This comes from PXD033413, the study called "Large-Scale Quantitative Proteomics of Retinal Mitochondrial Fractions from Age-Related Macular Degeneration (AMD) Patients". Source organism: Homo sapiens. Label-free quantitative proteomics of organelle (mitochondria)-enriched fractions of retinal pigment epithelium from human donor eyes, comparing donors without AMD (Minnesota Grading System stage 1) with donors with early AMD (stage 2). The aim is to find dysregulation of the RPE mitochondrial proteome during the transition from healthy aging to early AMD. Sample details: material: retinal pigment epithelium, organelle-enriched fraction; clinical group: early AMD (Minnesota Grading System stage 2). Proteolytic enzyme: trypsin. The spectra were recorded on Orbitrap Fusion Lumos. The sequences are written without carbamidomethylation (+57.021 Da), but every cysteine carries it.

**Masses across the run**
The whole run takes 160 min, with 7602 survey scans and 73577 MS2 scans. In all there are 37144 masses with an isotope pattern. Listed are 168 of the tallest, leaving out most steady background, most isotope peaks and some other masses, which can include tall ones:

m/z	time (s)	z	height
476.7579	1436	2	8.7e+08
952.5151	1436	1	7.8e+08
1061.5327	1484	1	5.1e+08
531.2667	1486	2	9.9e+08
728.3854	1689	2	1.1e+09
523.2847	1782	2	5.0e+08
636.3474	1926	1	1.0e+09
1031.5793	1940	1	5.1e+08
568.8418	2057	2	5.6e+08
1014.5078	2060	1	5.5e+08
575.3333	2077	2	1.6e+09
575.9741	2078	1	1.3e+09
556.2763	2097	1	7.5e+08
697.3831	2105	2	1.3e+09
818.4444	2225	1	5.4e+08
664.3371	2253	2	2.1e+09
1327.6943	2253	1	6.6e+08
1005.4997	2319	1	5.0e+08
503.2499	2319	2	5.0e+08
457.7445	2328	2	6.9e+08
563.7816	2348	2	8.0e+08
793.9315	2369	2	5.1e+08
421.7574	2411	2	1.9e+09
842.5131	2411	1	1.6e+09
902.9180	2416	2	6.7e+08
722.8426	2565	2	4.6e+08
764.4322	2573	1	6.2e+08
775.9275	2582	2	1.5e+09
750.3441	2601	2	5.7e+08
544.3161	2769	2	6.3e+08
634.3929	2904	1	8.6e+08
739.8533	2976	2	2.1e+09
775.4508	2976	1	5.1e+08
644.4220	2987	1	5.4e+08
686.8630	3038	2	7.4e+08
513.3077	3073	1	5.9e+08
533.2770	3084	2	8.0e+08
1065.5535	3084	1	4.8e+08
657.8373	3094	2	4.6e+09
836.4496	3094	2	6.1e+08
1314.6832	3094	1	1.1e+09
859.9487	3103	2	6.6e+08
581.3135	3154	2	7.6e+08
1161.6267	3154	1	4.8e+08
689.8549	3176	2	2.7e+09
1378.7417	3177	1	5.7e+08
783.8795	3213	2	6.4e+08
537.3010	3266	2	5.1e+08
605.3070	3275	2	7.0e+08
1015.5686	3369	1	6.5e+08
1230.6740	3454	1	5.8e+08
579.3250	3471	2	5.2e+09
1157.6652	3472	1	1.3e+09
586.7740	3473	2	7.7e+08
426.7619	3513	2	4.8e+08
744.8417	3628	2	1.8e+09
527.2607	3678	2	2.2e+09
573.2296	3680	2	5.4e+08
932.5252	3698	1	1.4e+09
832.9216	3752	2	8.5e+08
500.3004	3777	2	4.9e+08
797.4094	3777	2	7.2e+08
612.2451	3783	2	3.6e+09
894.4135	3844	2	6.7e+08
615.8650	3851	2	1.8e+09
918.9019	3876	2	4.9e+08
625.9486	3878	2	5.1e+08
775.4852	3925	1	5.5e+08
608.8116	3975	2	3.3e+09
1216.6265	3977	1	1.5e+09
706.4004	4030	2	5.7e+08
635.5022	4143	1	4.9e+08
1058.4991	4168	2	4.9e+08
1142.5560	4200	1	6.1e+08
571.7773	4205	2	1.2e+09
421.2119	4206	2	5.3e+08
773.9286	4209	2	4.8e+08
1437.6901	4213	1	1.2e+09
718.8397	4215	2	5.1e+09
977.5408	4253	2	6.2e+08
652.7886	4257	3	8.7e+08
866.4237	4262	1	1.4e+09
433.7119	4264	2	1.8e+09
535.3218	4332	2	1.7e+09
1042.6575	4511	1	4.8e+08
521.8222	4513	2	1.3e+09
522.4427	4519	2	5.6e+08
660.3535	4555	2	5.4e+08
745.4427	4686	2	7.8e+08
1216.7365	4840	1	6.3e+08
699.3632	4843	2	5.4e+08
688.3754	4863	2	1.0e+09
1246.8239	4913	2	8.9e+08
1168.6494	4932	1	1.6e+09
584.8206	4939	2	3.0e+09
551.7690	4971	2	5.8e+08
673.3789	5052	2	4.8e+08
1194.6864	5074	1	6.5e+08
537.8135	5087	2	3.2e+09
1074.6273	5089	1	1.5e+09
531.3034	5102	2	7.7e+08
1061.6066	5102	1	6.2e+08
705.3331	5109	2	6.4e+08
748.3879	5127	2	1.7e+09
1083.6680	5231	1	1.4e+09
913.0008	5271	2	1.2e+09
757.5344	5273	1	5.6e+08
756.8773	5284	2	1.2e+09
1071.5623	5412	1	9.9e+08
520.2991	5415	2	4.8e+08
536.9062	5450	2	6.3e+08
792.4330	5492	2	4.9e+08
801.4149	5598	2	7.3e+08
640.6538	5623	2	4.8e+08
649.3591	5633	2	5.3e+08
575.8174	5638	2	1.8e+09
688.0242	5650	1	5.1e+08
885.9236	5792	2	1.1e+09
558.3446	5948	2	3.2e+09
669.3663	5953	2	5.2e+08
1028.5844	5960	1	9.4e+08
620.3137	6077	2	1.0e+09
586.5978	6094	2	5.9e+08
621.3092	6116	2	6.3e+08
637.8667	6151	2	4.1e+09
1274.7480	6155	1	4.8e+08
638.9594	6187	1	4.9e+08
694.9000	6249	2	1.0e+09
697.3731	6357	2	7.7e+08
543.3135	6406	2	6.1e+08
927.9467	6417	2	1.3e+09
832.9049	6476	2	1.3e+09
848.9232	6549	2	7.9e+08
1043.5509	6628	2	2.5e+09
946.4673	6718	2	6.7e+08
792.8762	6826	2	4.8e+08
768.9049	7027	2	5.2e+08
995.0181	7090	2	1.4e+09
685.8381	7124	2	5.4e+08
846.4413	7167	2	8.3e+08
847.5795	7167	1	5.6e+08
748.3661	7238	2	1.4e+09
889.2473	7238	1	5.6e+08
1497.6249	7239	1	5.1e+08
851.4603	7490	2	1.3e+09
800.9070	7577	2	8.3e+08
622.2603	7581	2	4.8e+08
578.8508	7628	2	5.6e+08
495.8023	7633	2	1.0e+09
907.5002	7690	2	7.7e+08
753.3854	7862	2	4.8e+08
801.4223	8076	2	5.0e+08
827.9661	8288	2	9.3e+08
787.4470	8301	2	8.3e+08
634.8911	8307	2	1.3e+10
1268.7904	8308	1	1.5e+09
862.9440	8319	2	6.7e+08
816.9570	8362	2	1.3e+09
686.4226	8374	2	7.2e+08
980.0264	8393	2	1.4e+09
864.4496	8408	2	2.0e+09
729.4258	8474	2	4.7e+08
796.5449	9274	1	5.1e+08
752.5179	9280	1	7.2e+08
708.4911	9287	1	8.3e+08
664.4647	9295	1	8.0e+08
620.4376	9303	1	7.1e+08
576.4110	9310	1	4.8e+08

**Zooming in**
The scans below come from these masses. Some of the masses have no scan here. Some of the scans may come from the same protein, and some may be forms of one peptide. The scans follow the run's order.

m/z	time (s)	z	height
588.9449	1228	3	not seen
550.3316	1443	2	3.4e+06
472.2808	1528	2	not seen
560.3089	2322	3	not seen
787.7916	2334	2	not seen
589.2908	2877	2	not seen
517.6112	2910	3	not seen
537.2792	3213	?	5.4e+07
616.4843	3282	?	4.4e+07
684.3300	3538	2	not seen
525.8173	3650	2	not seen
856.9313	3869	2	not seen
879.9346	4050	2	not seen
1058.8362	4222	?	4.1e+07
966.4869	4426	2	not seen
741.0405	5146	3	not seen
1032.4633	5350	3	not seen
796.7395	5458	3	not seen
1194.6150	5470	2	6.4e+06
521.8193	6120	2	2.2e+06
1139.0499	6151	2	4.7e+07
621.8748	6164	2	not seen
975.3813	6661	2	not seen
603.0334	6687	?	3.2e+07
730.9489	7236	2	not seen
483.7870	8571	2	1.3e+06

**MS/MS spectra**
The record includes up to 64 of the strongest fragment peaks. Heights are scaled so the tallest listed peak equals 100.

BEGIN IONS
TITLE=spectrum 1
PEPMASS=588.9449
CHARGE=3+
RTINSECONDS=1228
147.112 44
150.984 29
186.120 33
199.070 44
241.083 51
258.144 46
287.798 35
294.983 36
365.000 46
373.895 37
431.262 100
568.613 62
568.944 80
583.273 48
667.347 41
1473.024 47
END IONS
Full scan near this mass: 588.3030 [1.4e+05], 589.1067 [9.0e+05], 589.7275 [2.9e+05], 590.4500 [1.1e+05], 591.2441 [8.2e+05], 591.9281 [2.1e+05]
Identified fragments: no ion series assigned
Likeliest peptide: unidentified

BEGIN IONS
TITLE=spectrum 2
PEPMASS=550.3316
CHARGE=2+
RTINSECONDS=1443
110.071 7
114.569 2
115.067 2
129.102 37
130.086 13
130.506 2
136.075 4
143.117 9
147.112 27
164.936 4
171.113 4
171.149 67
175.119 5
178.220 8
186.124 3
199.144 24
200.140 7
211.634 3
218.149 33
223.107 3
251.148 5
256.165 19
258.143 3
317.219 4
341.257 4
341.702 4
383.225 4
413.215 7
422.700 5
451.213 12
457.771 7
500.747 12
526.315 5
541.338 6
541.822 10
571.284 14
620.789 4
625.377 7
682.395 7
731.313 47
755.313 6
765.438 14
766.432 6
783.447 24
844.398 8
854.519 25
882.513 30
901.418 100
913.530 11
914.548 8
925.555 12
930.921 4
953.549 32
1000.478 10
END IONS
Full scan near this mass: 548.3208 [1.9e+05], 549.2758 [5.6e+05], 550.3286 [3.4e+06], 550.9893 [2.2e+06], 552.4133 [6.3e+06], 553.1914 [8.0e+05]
Identified fragments:
147.112 → y1 +K
218.149 → y2 +A
317.219 → y3 +V
625.377 → b5
682.395 → b6 +G
341.702 → b6++
783.447 → b7 +T
882.513 → b8 +V
953.549 → b9 +A
129.102 → y1-H2O
130.086 → y1-NH3
200.140 → y2-H2O
765.438 → b7-H2O
383.225 → b7-H2O++
854.519 → a8
925.555 → a9
541.822 → prec-NH3++
258.143 → int(VGT)
413.215 → int(QQVG)
Likeliest peptide: RLQQVGTVAK 0.99

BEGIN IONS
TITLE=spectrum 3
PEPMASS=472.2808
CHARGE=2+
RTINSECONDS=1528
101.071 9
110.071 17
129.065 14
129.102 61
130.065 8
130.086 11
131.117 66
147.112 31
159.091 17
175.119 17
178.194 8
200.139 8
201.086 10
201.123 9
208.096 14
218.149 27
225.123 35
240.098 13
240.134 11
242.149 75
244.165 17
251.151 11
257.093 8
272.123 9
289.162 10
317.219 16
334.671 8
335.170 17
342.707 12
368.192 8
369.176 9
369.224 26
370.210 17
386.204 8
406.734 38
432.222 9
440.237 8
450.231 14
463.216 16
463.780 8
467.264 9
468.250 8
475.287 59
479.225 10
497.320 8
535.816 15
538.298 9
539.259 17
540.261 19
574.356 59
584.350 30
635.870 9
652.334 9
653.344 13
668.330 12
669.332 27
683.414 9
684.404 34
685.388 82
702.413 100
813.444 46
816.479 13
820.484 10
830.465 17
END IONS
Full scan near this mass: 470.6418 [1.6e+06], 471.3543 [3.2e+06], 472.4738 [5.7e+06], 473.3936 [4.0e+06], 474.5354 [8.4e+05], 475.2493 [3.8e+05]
Compared with scan 2, this peptide measures about 156.10 Da lighter. The peaks in common include scan 2's y1, y2 and y3.
Identified fragments:
147.112 → y1 +K
218.149 → y2 +A
317.219 → y3 +V
475.287 → y5 +GT
574.356 → y6 +V
702.413 → y7 +Q
830.465 → y8 +Q
242.149 → b2 +LQ
370.210 → b3 +Q
129.102 → y1-H2O
130.086 → y1-NH3
200.139 → y2-H2O
201.123 → y2-NH3
684.404 → y7-H2O
685.388 → y7-NH3
342.707 → y7-H2O++
813.444 → y8-NH3
406.734 → y8-H2O++
225.123 → b2-NH3
386.204 → int(QVGT)
101.071 → immonium Q
Likeliest peptide: LQQVGTVAK 0.99

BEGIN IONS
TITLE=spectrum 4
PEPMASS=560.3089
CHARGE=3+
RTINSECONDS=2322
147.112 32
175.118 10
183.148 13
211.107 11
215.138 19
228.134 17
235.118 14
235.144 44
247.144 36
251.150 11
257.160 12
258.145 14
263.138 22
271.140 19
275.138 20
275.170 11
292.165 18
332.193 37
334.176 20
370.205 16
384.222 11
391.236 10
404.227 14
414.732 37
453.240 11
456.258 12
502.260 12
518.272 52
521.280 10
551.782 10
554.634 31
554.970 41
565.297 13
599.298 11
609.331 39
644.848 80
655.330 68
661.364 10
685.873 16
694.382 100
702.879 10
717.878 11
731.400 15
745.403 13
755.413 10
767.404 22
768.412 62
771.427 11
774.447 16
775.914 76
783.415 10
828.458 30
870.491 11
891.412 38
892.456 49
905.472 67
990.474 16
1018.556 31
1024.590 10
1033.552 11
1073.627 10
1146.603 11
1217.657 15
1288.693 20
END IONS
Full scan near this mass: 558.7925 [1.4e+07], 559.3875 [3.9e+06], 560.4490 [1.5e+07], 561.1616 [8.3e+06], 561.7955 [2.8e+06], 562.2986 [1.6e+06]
Identified fragments:
147.112 → y1 +K
275.170 → y2 +Q
332.193 → y3 +G
518.272 → y4 +W
655.330 → y5 +H
768.412 → y6 +L
905.472 → y7 +H
453.240 → y7++
1018.556 → y8 +L
1217.657 → y10 +AQ
609.331 → y10++
1288.693 → y11 +A
644.848 → y11++
694.382 → y12++ +V
775.914 → y13++ +Y
292.165 → b2 +KY
391.236 → b3 +V
661.364 → b6 +AAQ
774.447 → b7 +L
456.258 → b8++ +H
1024.590 → b9 +L
702.879 → b12++ +HWG
257.160 → y2-H2O
258.145 → y2-NH3
565.297 → y9-NH3++
685.873 → y12-NH3++
767.404 → y13-NH3++
275.138 → b2-NH3
554.634 → prec-NH3+++
235.144 → int(YV-CO)
251.150 → int(LH)
263.138 → int(YV)
271.140 → int(AAQ)
334.176 → int(YVA)
370.205 → int(VAAQ)
384.222 → int(AAQL)
554.970 → prec-NH3+++ 13C
Likeliest peptide: KYVAAQLHLHWGQK 0.99

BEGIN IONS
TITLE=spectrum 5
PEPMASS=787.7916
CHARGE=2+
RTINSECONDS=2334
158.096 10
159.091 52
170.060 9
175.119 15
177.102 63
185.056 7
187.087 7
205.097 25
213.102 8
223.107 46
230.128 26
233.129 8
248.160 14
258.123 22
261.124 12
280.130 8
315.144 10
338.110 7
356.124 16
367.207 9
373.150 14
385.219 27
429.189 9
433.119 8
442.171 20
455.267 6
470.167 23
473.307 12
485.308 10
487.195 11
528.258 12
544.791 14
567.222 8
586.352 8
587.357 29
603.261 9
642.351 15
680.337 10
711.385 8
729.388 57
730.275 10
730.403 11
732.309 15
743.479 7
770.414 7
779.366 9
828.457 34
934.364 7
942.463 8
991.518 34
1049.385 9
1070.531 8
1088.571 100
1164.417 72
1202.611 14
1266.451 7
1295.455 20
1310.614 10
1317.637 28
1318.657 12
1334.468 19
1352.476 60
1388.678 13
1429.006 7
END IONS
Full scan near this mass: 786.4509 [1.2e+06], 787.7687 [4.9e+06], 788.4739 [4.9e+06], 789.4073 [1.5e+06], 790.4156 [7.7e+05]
Identified fragments:
223.107 → y2 +FG
280.130 → y3 +G
603.261 → b5
732.309 → b6 +E
934.364 → b8 +SD
1049.385 → b9 +D
1164.417 → b10 +D
1295.455 → b11 +M
1352.476 → b12 +G
205.097 → y2-H2O
1334.468 → b12-H2O
433.119 → int(SDDD)
Likeliest peptide: KEESEESDDDMGFG 0.99

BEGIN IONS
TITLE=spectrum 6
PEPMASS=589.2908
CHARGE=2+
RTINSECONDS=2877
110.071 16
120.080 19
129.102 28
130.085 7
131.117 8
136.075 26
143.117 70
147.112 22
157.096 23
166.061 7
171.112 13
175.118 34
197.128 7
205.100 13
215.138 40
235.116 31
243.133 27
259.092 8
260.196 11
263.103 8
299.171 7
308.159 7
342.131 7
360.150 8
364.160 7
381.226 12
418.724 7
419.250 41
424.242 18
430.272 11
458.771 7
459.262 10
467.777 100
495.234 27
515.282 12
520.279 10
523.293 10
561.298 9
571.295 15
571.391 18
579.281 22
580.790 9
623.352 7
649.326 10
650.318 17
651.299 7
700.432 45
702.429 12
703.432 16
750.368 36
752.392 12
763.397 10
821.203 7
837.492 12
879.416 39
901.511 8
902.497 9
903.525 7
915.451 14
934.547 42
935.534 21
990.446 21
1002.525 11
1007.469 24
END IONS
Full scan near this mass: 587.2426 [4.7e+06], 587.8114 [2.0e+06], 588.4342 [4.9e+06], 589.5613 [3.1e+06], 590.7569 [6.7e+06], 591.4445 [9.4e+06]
Identified fragments:
147.112 → y1 +K
260.196 → y2 +L
520.279 → y4 +EM
649.326 → y5 +E
750.368 → y6 +T
879.416 → y7 +E
1007.469 → y8 +Q
171.112 → b2 +GI
299.171 → b3 +Q
129.102 → y1-H2O
130.085 → y1-NH3
990.446 → y8-NH3
495.234 → y8-H2O++
143.117 → a2
Likeliest peptide: GIQETEEMLK 0.99
Likely also present: LEPHEGLLLR/2 at m/z 588.84, with y1 175.118, b2 243.133, y5 571.391, y6 700.432, y7 837.492, y8 934.547

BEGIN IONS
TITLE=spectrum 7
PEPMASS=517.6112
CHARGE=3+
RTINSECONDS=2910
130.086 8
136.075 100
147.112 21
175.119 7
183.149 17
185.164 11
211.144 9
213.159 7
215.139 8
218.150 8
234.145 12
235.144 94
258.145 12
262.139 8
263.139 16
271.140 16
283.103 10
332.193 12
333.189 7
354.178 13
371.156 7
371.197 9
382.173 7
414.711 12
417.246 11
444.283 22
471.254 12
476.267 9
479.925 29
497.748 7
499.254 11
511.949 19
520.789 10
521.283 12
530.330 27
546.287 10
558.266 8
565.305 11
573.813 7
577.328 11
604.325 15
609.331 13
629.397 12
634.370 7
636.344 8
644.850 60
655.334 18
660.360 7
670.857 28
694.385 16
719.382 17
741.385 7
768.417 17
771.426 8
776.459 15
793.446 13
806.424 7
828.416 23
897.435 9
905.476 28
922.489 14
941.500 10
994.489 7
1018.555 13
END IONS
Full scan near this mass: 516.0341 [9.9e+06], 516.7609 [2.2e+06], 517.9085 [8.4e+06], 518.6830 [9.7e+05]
Compared with scan 4, this peptide measures about 128.09 Da lighter. The peaks in common include that scan's y3, y5, y6, y7, y8, y10++, y11++ and y12++. Shifted by that mass: scan 4's b3 to 263.139 (b2 here).
Identified fragments:
147.112 → y1 +K
332.193 → y3 +GQ
655.334 → y5 +HW
768.417 → y6 +L
905.476 → y7 +H
1018.555 → y8 +L
573.813 → y9++ +Q
609.331 → y10++ +A
644.850 → y11++ +A
694.385 → y12++ +V
263.139 → b2 +YV
130.086 → y1-NH3
258.145 → y2-NH3
565.305 → y9-NH3++
235.144 → a2
271.140 → int(AAQ)
136.075 → immonium Y
Likeliest peptide: YVAAQLHLHWGQK 0.99

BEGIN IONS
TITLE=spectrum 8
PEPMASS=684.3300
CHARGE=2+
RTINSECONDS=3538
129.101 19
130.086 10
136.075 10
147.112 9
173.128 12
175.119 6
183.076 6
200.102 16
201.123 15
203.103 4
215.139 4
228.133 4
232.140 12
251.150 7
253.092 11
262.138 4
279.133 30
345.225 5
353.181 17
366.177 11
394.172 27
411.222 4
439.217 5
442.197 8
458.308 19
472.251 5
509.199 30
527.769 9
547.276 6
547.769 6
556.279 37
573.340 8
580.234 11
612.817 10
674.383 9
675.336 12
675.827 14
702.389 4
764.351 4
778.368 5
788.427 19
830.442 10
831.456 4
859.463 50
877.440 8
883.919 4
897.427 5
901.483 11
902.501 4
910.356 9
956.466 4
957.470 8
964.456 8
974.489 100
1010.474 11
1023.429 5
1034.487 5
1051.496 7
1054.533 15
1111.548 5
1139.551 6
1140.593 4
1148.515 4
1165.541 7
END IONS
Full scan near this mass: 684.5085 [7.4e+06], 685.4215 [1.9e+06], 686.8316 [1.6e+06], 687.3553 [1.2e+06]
Identified fragments:
175.119 → y1 +R
232.140 → y2 +G
345.225 → y3 +I
458.308 → y4 +L
573.340 → y5 +D
674.383 → y6 +T
788.427 → y7 +N
859.463 → y8 +A
974.489 → y9 +D
1111.548 → y10 +H
556.279 → y10++
612.817 → y11++ +L
394.172 → b3 +[Formyl]-DLH
509.199 → b4 +D
580.234 → b5 +A
910.356 → b8 +NTD
1023.429 → b9 +L
957.470 → y9-NH3
547.276 → y10-H2O++
547.769 → y10-NH3++
366.177 → a3
251.150 → int(LH)
253.092 → int(HD)
Likeliest peptide: [Formyl]-DLHDANTDLIGR 0.90

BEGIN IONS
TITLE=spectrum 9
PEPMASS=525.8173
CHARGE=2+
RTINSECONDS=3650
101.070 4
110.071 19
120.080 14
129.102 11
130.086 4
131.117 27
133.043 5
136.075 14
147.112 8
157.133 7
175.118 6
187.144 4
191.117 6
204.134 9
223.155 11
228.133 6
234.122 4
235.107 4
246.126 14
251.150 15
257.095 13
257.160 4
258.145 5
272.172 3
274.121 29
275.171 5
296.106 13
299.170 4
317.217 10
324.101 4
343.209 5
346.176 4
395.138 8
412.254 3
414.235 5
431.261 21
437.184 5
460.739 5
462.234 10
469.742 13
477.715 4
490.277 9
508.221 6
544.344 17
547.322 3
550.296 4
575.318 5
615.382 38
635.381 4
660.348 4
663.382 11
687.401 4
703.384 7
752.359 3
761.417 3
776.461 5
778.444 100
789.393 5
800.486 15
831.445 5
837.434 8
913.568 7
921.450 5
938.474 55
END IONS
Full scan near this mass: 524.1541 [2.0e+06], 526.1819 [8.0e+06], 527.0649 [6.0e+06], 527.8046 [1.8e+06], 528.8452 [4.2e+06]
Identified fragments:
147.112 → y1 +K
275.171 → y2 +Q
687.401 → y6
800.486 → y7 +L
913.568 → y8 +L
251.150 → b2 +HL
550.296 → b5 +LEG
663.382 → b6 +L
776.461 → b7 +L
129.102 → y1-H2O
130.086 → y1-NH3
257.160 → y2-H2O
258.145 → y2-NH3
223.155 → a2
635.381 → a6
101.070 → immonium Q
110.071 → immonium H
Likeliest peptide: HLLEGLLQK 0.99
Likely also present: ICYAINLGK/2 at m/z 526.28, with y2 204.134, b2 274.121, y3 317.217, y4 431.261, b3 437.184, b4 508.221, y5 544.344, y6 615.382, y7 778.444, y8 938.474

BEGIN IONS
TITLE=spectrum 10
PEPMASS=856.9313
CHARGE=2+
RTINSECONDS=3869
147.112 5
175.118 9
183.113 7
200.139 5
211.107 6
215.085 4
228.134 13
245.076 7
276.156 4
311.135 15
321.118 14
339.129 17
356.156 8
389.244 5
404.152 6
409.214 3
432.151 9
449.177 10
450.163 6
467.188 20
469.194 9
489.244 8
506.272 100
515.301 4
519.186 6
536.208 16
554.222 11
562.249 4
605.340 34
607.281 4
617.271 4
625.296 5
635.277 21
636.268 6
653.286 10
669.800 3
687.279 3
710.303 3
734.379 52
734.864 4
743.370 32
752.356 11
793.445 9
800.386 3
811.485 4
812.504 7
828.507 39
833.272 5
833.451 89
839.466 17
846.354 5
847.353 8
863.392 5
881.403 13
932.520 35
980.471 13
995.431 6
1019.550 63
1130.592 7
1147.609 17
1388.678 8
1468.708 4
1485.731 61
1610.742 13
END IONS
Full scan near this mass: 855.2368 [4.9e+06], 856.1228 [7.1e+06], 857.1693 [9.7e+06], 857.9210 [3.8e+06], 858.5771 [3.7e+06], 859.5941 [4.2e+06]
Identified fragments:
175.118 → y1 +R
506.272 → y4 +PYA
605.340 → y5 +V
734.379 → y6 +E
833.451 → y7 +V
932.520 → y8 +V
1019.550 → y9 +S
1147.609 → y10 +Q
1388.678 → y13 +D[Dehydrated]GS
1485.731 → y14 +P
743.370 → y14++
800.386 → y15++ +N
228.134 → b2 +IN
489.244 → y4-NH3
1130.592 → y10-NH3
1468.708 → y14-NH3
211.107 → b2-NH3
863.392 → b9-NH3
200.139 → a2
339.129 → int(PD[Dehydrated]GS)
467.188 → int(PD[Dehydrated]GSQ)
554.222 → int(PD[Dehydrated]GSQS)
Likeliest peptide: INPD[Dehydrated]GSQSVVEVPYAR 0.70 or INPDGS[Dehydrated]QSVVEVPYAR 0.15

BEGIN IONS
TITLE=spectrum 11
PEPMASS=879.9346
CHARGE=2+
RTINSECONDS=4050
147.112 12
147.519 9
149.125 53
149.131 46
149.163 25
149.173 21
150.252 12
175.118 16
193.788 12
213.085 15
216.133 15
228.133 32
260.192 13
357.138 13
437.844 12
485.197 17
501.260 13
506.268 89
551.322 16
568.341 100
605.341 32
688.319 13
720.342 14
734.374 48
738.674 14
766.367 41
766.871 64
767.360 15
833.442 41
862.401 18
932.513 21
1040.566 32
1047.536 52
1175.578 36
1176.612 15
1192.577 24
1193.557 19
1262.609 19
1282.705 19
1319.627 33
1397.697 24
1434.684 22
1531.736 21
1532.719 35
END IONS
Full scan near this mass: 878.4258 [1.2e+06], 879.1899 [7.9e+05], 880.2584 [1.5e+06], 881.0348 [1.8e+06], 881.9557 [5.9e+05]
Identified fragments:
175.118 → y1 +R
506.268 → y4 +PYA
605.341 → y5 +V
734.374 → y6 +E
833.442 → y7 +V
932.513 → y8 +V
1047.536 → y9 +S[Formyl]
1175.578 → y10 +Q
1262.609 → y11 +S
1319.627 → y12 +G
1434.684 → y13 +D
1531.736 → y14 +P
766.367 → y14++
228.133 → b2 +IN
357.138 → int(PDGS)
485.197 → int(PDGSQ)
766.871 → y14++ 13C
Likeliest peptide: INPDGSQS[Formyl]VVEVPYAR 0.90

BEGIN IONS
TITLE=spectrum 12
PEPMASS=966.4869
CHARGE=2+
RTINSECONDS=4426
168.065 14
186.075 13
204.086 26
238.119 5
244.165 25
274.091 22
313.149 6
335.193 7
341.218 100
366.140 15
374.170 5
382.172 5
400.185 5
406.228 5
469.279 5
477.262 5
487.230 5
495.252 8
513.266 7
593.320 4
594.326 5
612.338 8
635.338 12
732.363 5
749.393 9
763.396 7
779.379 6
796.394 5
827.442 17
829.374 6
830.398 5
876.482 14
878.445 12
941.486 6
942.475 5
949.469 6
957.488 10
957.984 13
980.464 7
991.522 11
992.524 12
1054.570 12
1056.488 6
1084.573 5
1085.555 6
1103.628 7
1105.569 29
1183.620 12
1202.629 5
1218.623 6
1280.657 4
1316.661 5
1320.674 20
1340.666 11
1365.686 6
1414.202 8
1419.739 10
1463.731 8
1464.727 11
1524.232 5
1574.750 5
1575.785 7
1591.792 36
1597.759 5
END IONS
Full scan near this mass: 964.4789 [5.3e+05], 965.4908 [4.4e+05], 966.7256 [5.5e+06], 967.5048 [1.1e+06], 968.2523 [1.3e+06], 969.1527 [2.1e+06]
Identified fragments:
335.193 → y3 +STK
406.228 → y4 +A
477.262 → y5 +A
635.338 → y7 +GT
763.396 → y8 +Q
876.482 → y9 +L
1218.623 → y12 +DQV
1365.686 → y13 +F
1591.792 → y15 +PE
796.394 → y15++
829.374 → b7
1056.488 → b9 +QV
1597.759 → b15
1574.750 → y15-NH3
957.488 → prec-H2O++
957.984 → prec-NH3++
374.170 → int(PEF)
Likeliest peptide: [Gln->pyro-Glu]-QTKPEFDQVLQGTAASTK 0.99
Likely also present: SPAGSIVHELNPNFQPPK/2 at m/z 966.50, with y2 244.165, b4 313.149, y3 341.218, y4 469.279, b6 513.266, b8 749.393, y7 827.442, y8 941.486, b10 991.522, y9 1054.570, b13 1316.661, y12 1419.739, b14 1463.731

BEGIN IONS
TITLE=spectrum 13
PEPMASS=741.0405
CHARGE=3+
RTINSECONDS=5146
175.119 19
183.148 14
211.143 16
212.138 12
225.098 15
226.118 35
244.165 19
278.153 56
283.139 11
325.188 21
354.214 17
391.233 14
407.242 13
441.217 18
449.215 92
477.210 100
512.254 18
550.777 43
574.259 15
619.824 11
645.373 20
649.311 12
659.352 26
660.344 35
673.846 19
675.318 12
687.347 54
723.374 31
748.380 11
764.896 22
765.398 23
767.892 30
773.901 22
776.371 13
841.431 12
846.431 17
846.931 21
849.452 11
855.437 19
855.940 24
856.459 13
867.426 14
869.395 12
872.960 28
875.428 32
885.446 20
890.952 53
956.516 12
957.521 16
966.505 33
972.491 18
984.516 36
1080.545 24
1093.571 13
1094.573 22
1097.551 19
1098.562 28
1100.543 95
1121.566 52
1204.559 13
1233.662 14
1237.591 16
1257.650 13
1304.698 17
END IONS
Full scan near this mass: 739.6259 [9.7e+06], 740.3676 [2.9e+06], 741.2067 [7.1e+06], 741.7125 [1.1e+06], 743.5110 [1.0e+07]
Identified fragments:
278.153 → y2 +MK
441.217 → y3 +Y
512.254 → y4 +A
675.318 → y5 +Y
776.371 → y6 +T
875.428 → y7 +V
1100.543 → y9 +PQ
550.777 → y9++
1237.591 → y10 +H
767.892 → y13++ +PTV
872.960 → y15++ +PL
477.210 → b4
574.259 → b5 +P
687.347 → b6 +L
885.446 → b8 +PT
984.516 → b9 +V
1121.566 → b10 +H
673.846 → b12++ +PQ
723.374 → b13++ +V
773.901 → b14++ +T
855.437 → b15++ +Y
890.952 → b16++ +A
972.491 → b17++ +Y
867.426 → b8-H2O
966.505 → b9-H2O
764.896 → b14-H2O++
765.398 → b14-NH3++
846.431 → b15-H2O++
846.931 → b15-NH3++
449.215 → a4
659.352 → a6
956.516 → a9
183.148 → int(PL-CO)
211.143 → int(PL)
226.118 → int(PQ)
325.188 → int(PQV)
645.373 → int(PLPTVH)
660.344 → int(PTVHPQ)
855.940 → b15++ 13C
Likeliest peptide: [Gln->pyro-Glu]-QLDHPLPTVHPQVTYAYMK 0.99

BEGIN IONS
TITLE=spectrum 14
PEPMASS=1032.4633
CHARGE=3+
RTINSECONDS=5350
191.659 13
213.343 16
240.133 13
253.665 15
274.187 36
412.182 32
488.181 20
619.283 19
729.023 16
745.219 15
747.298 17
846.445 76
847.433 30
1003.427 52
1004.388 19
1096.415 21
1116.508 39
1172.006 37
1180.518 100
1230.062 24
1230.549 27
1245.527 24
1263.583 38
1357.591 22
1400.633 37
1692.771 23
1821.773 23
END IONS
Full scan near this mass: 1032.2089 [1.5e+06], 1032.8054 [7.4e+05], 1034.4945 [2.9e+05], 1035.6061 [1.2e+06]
Identified fragments:
274.187 → y2 +VR
747.298 → y6
1003.427 → y8 +QQ
1116.508 → y9 +I
1263.583 → y10 +F
1400.633 → y11 +H
1180.518 → y20++
1230.062 → y21++ +V
1172.006 → y20-NH3++
412.182 → int(PGEQ)
Likeliest peptide: YDGSTIVPGEQGAEYQHFIQQCTD[Dehydrated]DVR 0.15 or YDGSTIVPGEQGAEYQHFIQQCTDD[Dehydrated]VR 0.15 or YDGSTIVPGEQGAEYQHFIQQCT[Dehydrated]DDVR 0.05

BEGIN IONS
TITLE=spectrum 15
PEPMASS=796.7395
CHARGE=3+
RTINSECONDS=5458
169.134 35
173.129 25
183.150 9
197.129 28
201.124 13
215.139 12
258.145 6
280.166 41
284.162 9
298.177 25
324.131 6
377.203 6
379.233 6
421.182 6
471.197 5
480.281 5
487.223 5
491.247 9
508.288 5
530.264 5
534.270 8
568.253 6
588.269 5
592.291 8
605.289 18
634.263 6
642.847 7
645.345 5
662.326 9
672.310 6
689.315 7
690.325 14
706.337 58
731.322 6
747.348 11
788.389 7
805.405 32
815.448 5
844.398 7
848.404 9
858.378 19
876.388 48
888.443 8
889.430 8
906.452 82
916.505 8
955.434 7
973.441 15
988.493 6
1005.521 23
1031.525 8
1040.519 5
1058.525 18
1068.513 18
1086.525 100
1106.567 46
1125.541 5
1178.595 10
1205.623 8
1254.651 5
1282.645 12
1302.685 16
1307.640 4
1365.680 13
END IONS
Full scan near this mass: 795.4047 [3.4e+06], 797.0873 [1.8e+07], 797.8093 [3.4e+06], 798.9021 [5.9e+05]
Identified fragments:
377.203 → y3 +TEK
491.247 → y4 +N
605.289 → y5 +N
706.337 → y6 +T
805.405 → y7 +V
906.452 → y8 +T
1005.521 → y9 +V
1106.567 → y10 +T
1302.685 → y12 +PV
690.325 → b5
747.348 → b6 +G
876.388 → b7 +E
973.441 → b8 +P
487.223 → b8++
1086.525 → b9 +I
592.291 → b10++ +P
1282.645 → b11 +V
258.145 → y2-H2O
689.315 → y6-NH3
888.443 → y8-H2O
889.430 → y8-NH3
988.493 → y9-NH3
642.847 → y12-H2O++
672.310 → b5-H2O
858.378 → b7-H2O
955.434 → b8-H2O
1068.513 → b9-H2O
1365.680 → b12-H2O
215.139 → a2
662.326 → a5
1058.525 → a9
1254.651 → a11
169.134 → int(PV-CO)
173.129 → int(VT-CO)
197.129 → int(PV)
201.124 → int(VT)
280.166 → int(PVT-H2O)
298.177 → int(PVT)
324.131 → int(HGE)
421.182 → int(HGEP)
471.197 → int(FHGE)
Likeliest peptide: EIYFHGEPIPVTVTVTNNTEK 0.99

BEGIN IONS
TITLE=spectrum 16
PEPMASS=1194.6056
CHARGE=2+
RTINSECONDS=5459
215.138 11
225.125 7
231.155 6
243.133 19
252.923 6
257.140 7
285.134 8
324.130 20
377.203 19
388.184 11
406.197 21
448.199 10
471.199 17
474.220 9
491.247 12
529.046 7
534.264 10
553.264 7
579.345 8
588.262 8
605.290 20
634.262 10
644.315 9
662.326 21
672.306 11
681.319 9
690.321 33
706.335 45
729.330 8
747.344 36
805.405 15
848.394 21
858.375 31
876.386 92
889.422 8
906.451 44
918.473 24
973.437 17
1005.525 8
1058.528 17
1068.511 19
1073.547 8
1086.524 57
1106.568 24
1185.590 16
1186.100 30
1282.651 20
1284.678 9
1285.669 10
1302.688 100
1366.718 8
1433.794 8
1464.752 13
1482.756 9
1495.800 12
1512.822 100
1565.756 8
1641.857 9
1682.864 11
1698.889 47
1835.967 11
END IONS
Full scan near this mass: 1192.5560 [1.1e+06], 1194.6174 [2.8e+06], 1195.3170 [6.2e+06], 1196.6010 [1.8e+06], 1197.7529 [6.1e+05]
The same neutral mass as scan 15, at another charge and at about the same time. Shared peaks include that scan's y4, y5, y6, y7, y8, y9, y10 and y12.
Identified fragments:
377.203 → y3 +TEK
491.247 → y4 +N
605.290 → y5 +N
706.335 → y6 +T
805.405 → y7 +V
906.451 → y8 +T
1005.525 → y9 +V
1106.568 → y10 +T
1302.688 → y12 +PV
1512.822 → y14 +PI
1641.857 → y15 +E
1698.889 → y16 +G
1835.967 → y17 +H
918.473 → y17++
1073.547 → y19++ +YF
243.133 → b2 +EI
406.197 → b3 +Y
553.264 → b4 +F
690.321 → b5 +H
747.344 → b6 +G
876.386 → b7 +E
973.437 → b8 +P
1086.524 → b9 +I
1282.651 → b11 +PV
1482.756 → b13 +TV
1682.864 → b15 +TV
474.220 → y4-NH3
588.262 → y5-NH3
889.422 → y8-NH3
1284.678 → y12-H2O
1285.669 → y12-NH3
1495.800 → y14-NH3
225.125 → b2-H2O
388.184 → b3-H2O
672.306 → b5-H2O
729.330 → b6-H2O
858.375 → b7-H2O
1068.511 → b9-H2O
1464.752 → b13-H2O
215.138 → a2
662.326 → a5
848.394 → a7
1058.528 → a9
1185.590 → prec-H2O++
1186.100 → prec-NH3++
257.140 → int(FH-CO)
285.134 → int(FH)
324.130 → int(HGE)
448.199 → int(YFH)
471.199 → int(FHGE)
Likeliest peptide: EIYFHGEPIPVTVTVTNNTEK 0.99

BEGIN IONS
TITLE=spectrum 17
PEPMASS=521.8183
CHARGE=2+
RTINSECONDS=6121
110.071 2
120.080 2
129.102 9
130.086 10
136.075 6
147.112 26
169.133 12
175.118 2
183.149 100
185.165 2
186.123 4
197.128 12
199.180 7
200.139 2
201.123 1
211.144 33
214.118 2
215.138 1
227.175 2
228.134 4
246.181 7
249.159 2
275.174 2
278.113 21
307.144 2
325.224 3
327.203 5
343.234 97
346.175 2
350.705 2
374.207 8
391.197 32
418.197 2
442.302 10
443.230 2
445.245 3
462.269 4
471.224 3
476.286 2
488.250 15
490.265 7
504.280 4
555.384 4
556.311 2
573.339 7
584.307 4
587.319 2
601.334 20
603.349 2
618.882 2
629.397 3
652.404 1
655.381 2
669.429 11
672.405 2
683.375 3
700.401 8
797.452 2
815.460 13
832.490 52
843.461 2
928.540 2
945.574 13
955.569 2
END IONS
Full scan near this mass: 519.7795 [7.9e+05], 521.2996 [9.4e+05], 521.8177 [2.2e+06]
Identified fragments:
147.112 → y1 +K
246.181 → y2 +V
343.234 → y3 +P
442.302 → y4 +V
555.384 → y5 +L
669.429 → y6 +N
832.490 → y7 +Y
945.574 → y8 +I
211.144 → b2 +PI
374.207 → b3 +Y
488.250 → b4 +N
601.334 → b5 +L
700.401 → b6 +V
797.452 → b7 +P
129.102 → y1-H2O
130.086 → y1-NH3
325.224 → y3-H2O
652.404 → y6-NH3
815.460 → y7-NH3
928.540 → y8-NH3
471.224 → b4-NH3
584.307 → b5-NH3
683.375 → b6-NH3
183.149 → a2
573.339 → a5
672.405 → a6
169.133 → int(VP-CO)
197.128 → int(VP)
200.139 → int(NL-CO)
228.134 → int(NL)
278.113 → int(YN)
327.203 → int(NLV)
391.197 → int(IYN)
490.265 → int(YNLV)
504.280 → int(IYNL)
136.075 → immonium Y
Likeliest peptide: PIYNLVPVK 0.99

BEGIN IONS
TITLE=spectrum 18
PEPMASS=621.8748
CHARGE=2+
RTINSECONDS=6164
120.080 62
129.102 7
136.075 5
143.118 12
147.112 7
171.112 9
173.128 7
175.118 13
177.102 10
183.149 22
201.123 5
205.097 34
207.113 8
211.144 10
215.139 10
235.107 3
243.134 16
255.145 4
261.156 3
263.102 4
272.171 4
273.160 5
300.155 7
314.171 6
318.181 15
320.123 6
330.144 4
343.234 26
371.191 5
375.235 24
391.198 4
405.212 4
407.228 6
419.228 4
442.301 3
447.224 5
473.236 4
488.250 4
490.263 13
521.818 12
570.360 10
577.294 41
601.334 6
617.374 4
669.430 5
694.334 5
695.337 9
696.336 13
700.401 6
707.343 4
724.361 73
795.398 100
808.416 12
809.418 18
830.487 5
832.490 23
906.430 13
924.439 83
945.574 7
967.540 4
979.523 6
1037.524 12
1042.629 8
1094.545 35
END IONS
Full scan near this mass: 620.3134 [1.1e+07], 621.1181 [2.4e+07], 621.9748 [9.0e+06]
Compared with scan 17, the neutral mass is about 200.11 Da heavier. Shared peaks include scan 17's y1, y3, y4, y6, y7 and y8.
Identified fragments:
147.112 → y1 +K
343.234 → y3 +PV
442.301 → y4 +V
669.430 → y6 +NL
832.490 → y7 +Y
945.574 → y8 +I
1042.629 → y9 +P
521.818 → y9++
201.123 → b2 +LS
129.102 → y1-H2O
173.128 → a2
136.075 → immonium Y
Likeliest peptide: LSPIYNLVPVK 0.90

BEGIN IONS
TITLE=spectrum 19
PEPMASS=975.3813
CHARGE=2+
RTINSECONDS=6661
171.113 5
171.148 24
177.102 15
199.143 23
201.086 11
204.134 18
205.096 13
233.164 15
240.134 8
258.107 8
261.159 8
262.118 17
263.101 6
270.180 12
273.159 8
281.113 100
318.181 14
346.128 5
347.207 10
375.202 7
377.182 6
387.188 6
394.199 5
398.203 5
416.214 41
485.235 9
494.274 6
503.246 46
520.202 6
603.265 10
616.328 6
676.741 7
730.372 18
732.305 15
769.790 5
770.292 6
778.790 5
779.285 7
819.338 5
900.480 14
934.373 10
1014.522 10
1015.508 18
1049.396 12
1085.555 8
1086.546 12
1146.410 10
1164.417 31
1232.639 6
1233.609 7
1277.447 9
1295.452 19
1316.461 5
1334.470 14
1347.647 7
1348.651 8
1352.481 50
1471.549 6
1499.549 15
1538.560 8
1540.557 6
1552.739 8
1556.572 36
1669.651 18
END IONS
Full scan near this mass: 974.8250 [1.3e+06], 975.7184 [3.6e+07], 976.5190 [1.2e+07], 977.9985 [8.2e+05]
Against scan 5, this peptide measures about 375.18 Da heavier. Shared peaks include that scan's b5, b6, b8, b9, b10, b11 and b12.
Identified fragments:
281.113 → y2 +FD
394.199 → y3 +L
387.188 → b3 +KEE
603.265 → b5 +SE
732.305 → b6 +E
819.338 → b7 +S
934.373 → b8 +D
1049.396 → b9 +D
1164.417 → b10 +D
1295.452 → b11 +M
1352.481 → b12 +G
676.741 → b12++
1499.549 → b13 +F
1556.572 → b14 +G
778.790 → b14++
1669.651 → b15 +L
263.101 → y2-H2O
240.134 → b2-H2O
1146.410 → b10-H2O
1277.447 → b11-H2O
1334.470 → b12-H2O
1538.560 → b14-H2O
769.790 → b14-H2O++
1471.549 → a13
171.113 → int(GL)
177.102 → int(GF-CO)
205.096 → int(GF)
233.164 → int(LF-CO)
261.159 → int(LF)
262.118 → int(GFG)
318.181 → int(FGL)
346.128 → int(EES)
375.202 → int(GFGL)
770.292 → b14-H2O++ 13C
779.285 → b14++ 13C
Likeliest peptide: KEESEESDDDMGFGLFD 0.99
Likely also present: VVAEGFDFANGINISPDGK/2 at m/z 975.48, with b2 199.143, y2 204.134, b3 270.180, y4 416.214, y5 503.246, y6 616.328, y7 730.372, y9 900.480, y10 1014.522, y11 1085.555, y13 1347.647

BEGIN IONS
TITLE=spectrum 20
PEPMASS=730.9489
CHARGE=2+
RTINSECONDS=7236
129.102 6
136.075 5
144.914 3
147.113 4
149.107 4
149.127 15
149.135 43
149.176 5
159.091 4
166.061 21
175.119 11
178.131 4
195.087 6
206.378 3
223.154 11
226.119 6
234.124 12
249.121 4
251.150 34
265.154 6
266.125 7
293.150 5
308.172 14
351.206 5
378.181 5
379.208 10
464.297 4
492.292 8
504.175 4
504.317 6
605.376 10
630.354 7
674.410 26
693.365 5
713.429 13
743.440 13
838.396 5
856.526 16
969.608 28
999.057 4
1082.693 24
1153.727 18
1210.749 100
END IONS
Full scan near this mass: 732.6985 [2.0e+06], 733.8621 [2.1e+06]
Identified fragments:
175.119 → y1 +R
630.354 → y5
743.440 → y6 +L
856.526 → y7 +I
969.608 → y8 +L
1082.693 → y9 +L
1153.727 → y10 +A
1210.749 → y11 +G
674.410 → y12++ +H
251.150 → b2 +IH
308.172 → b3 +G
379.208 → b4 +A
492.292 → b5 +L
605.376 → b6 +L
223.154 → a2
464.297 → a5
195.087 → int(HG)
266.125 → int(HGA)
Likeliest peptide: IHGALLILNELVR 0.99

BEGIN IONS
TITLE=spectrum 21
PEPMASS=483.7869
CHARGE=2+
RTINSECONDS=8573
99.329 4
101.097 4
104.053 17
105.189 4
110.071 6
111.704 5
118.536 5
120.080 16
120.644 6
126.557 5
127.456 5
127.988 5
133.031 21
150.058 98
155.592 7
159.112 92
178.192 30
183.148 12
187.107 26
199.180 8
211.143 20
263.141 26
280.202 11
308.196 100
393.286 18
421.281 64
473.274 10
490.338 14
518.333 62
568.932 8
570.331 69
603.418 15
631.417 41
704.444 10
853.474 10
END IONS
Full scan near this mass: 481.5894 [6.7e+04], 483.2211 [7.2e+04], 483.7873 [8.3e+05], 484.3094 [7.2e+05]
Identified fragments:
150.058 → y1 +M
263.141 → y2 +I
473.274 → y4 +PL
570.331 → y5 +P
187.107 → b2 +SV
159.112 → a2
183.148 → int(PL-CO)
211.143 → int(PL)
308.196 → int(PLP)
421.281 → int(LPPL)
518.333 → int(PLPPL)
631.417 → int(PLPPLI)
104.053 → immonium M
Likeliest peptide: SVPLPPLIM 0.99

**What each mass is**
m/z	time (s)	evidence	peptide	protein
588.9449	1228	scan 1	unknown	-
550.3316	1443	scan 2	RLQQVGTVAK	MTARC2
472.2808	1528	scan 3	LQQVGTVAK	MTARC2
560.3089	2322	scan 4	KYVAAQLHLHWGQK	CA14
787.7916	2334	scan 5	KEESEESDDDMGFG	RPLP2 (or a close relative)
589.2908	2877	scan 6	GIQETEEMLK	MUL1
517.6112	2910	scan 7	YVAAQLHLHWGQK	CA14
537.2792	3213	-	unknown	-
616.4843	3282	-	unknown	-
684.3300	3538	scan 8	[Formyl]-DLHDANTDLIGR	SLC16A1
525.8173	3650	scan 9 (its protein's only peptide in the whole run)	HLLEGLLQK	SGK1 (rests on one peptide)
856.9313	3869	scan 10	INPD[Dehydrated]GSQSVVEVPYAR (site uncertain)	CNPY2
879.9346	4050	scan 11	INPDGSQS[Formyl]VVEVPYAR	CNPY2
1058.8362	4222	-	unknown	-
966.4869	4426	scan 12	[Gln->pyro-Glu]-QTKPEFDQVLQGTAASTK	EXOC7
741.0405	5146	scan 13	[Gln->pyro-Glu]-QLDHPLPTVHPQVTYAYMK	MTOR
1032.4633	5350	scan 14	YDGSTIVPGEQGAEYQHFIQQCTD[Dehydrated]DVR (only a guess)	COTL1, if the peptide is right
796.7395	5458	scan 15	EIYFHGEPIPVTVTVTNNTEK	SAG
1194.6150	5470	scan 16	EIYFHGEPIPVTVTVTNNTEK	SAG
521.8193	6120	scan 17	PIYNLVPVK	C9
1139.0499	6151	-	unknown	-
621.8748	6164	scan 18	LSPIYNLVPVK	C9
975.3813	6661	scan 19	KEESEESDDDMGFGLFD	RPLP2 (or a close relative)
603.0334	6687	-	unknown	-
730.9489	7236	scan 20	IHGALLILNELVR	MTOR
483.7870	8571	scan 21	SVPLPPLIM	MFAP3L

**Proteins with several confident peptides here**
- Scans 2 and 3: 2 peptides of Mitochondrial amidoxime reducing component 2 (MTARC2, Q969Z3). These scans cover residues 50-59 of its 335 residues.
- Scans 4 and 7: 2 peptides of Carbonic anhydrase 14 (CA14, Q9ULX7). These scans cover residues 102-115 of its 337 residues.
- Scans 5 and 19: 2 peptides of Large ribosomal subunit protein P2 (RPLP2, P05387). These scans cover residues 99-115 of its 115 residues. Each could also come from a close relative.
- Scans 13 and 20: 2 peptides of Serine/threonine-protein kinase mTOR (MTOR, P42345). These scans cover residues 261-273 and 1684-1702 of its 2549 residues.
- Scans 17 and 18: 2 peptides of Complement component C9 (C9, P02748). These scans cover residues 473-483 of its 559 residues.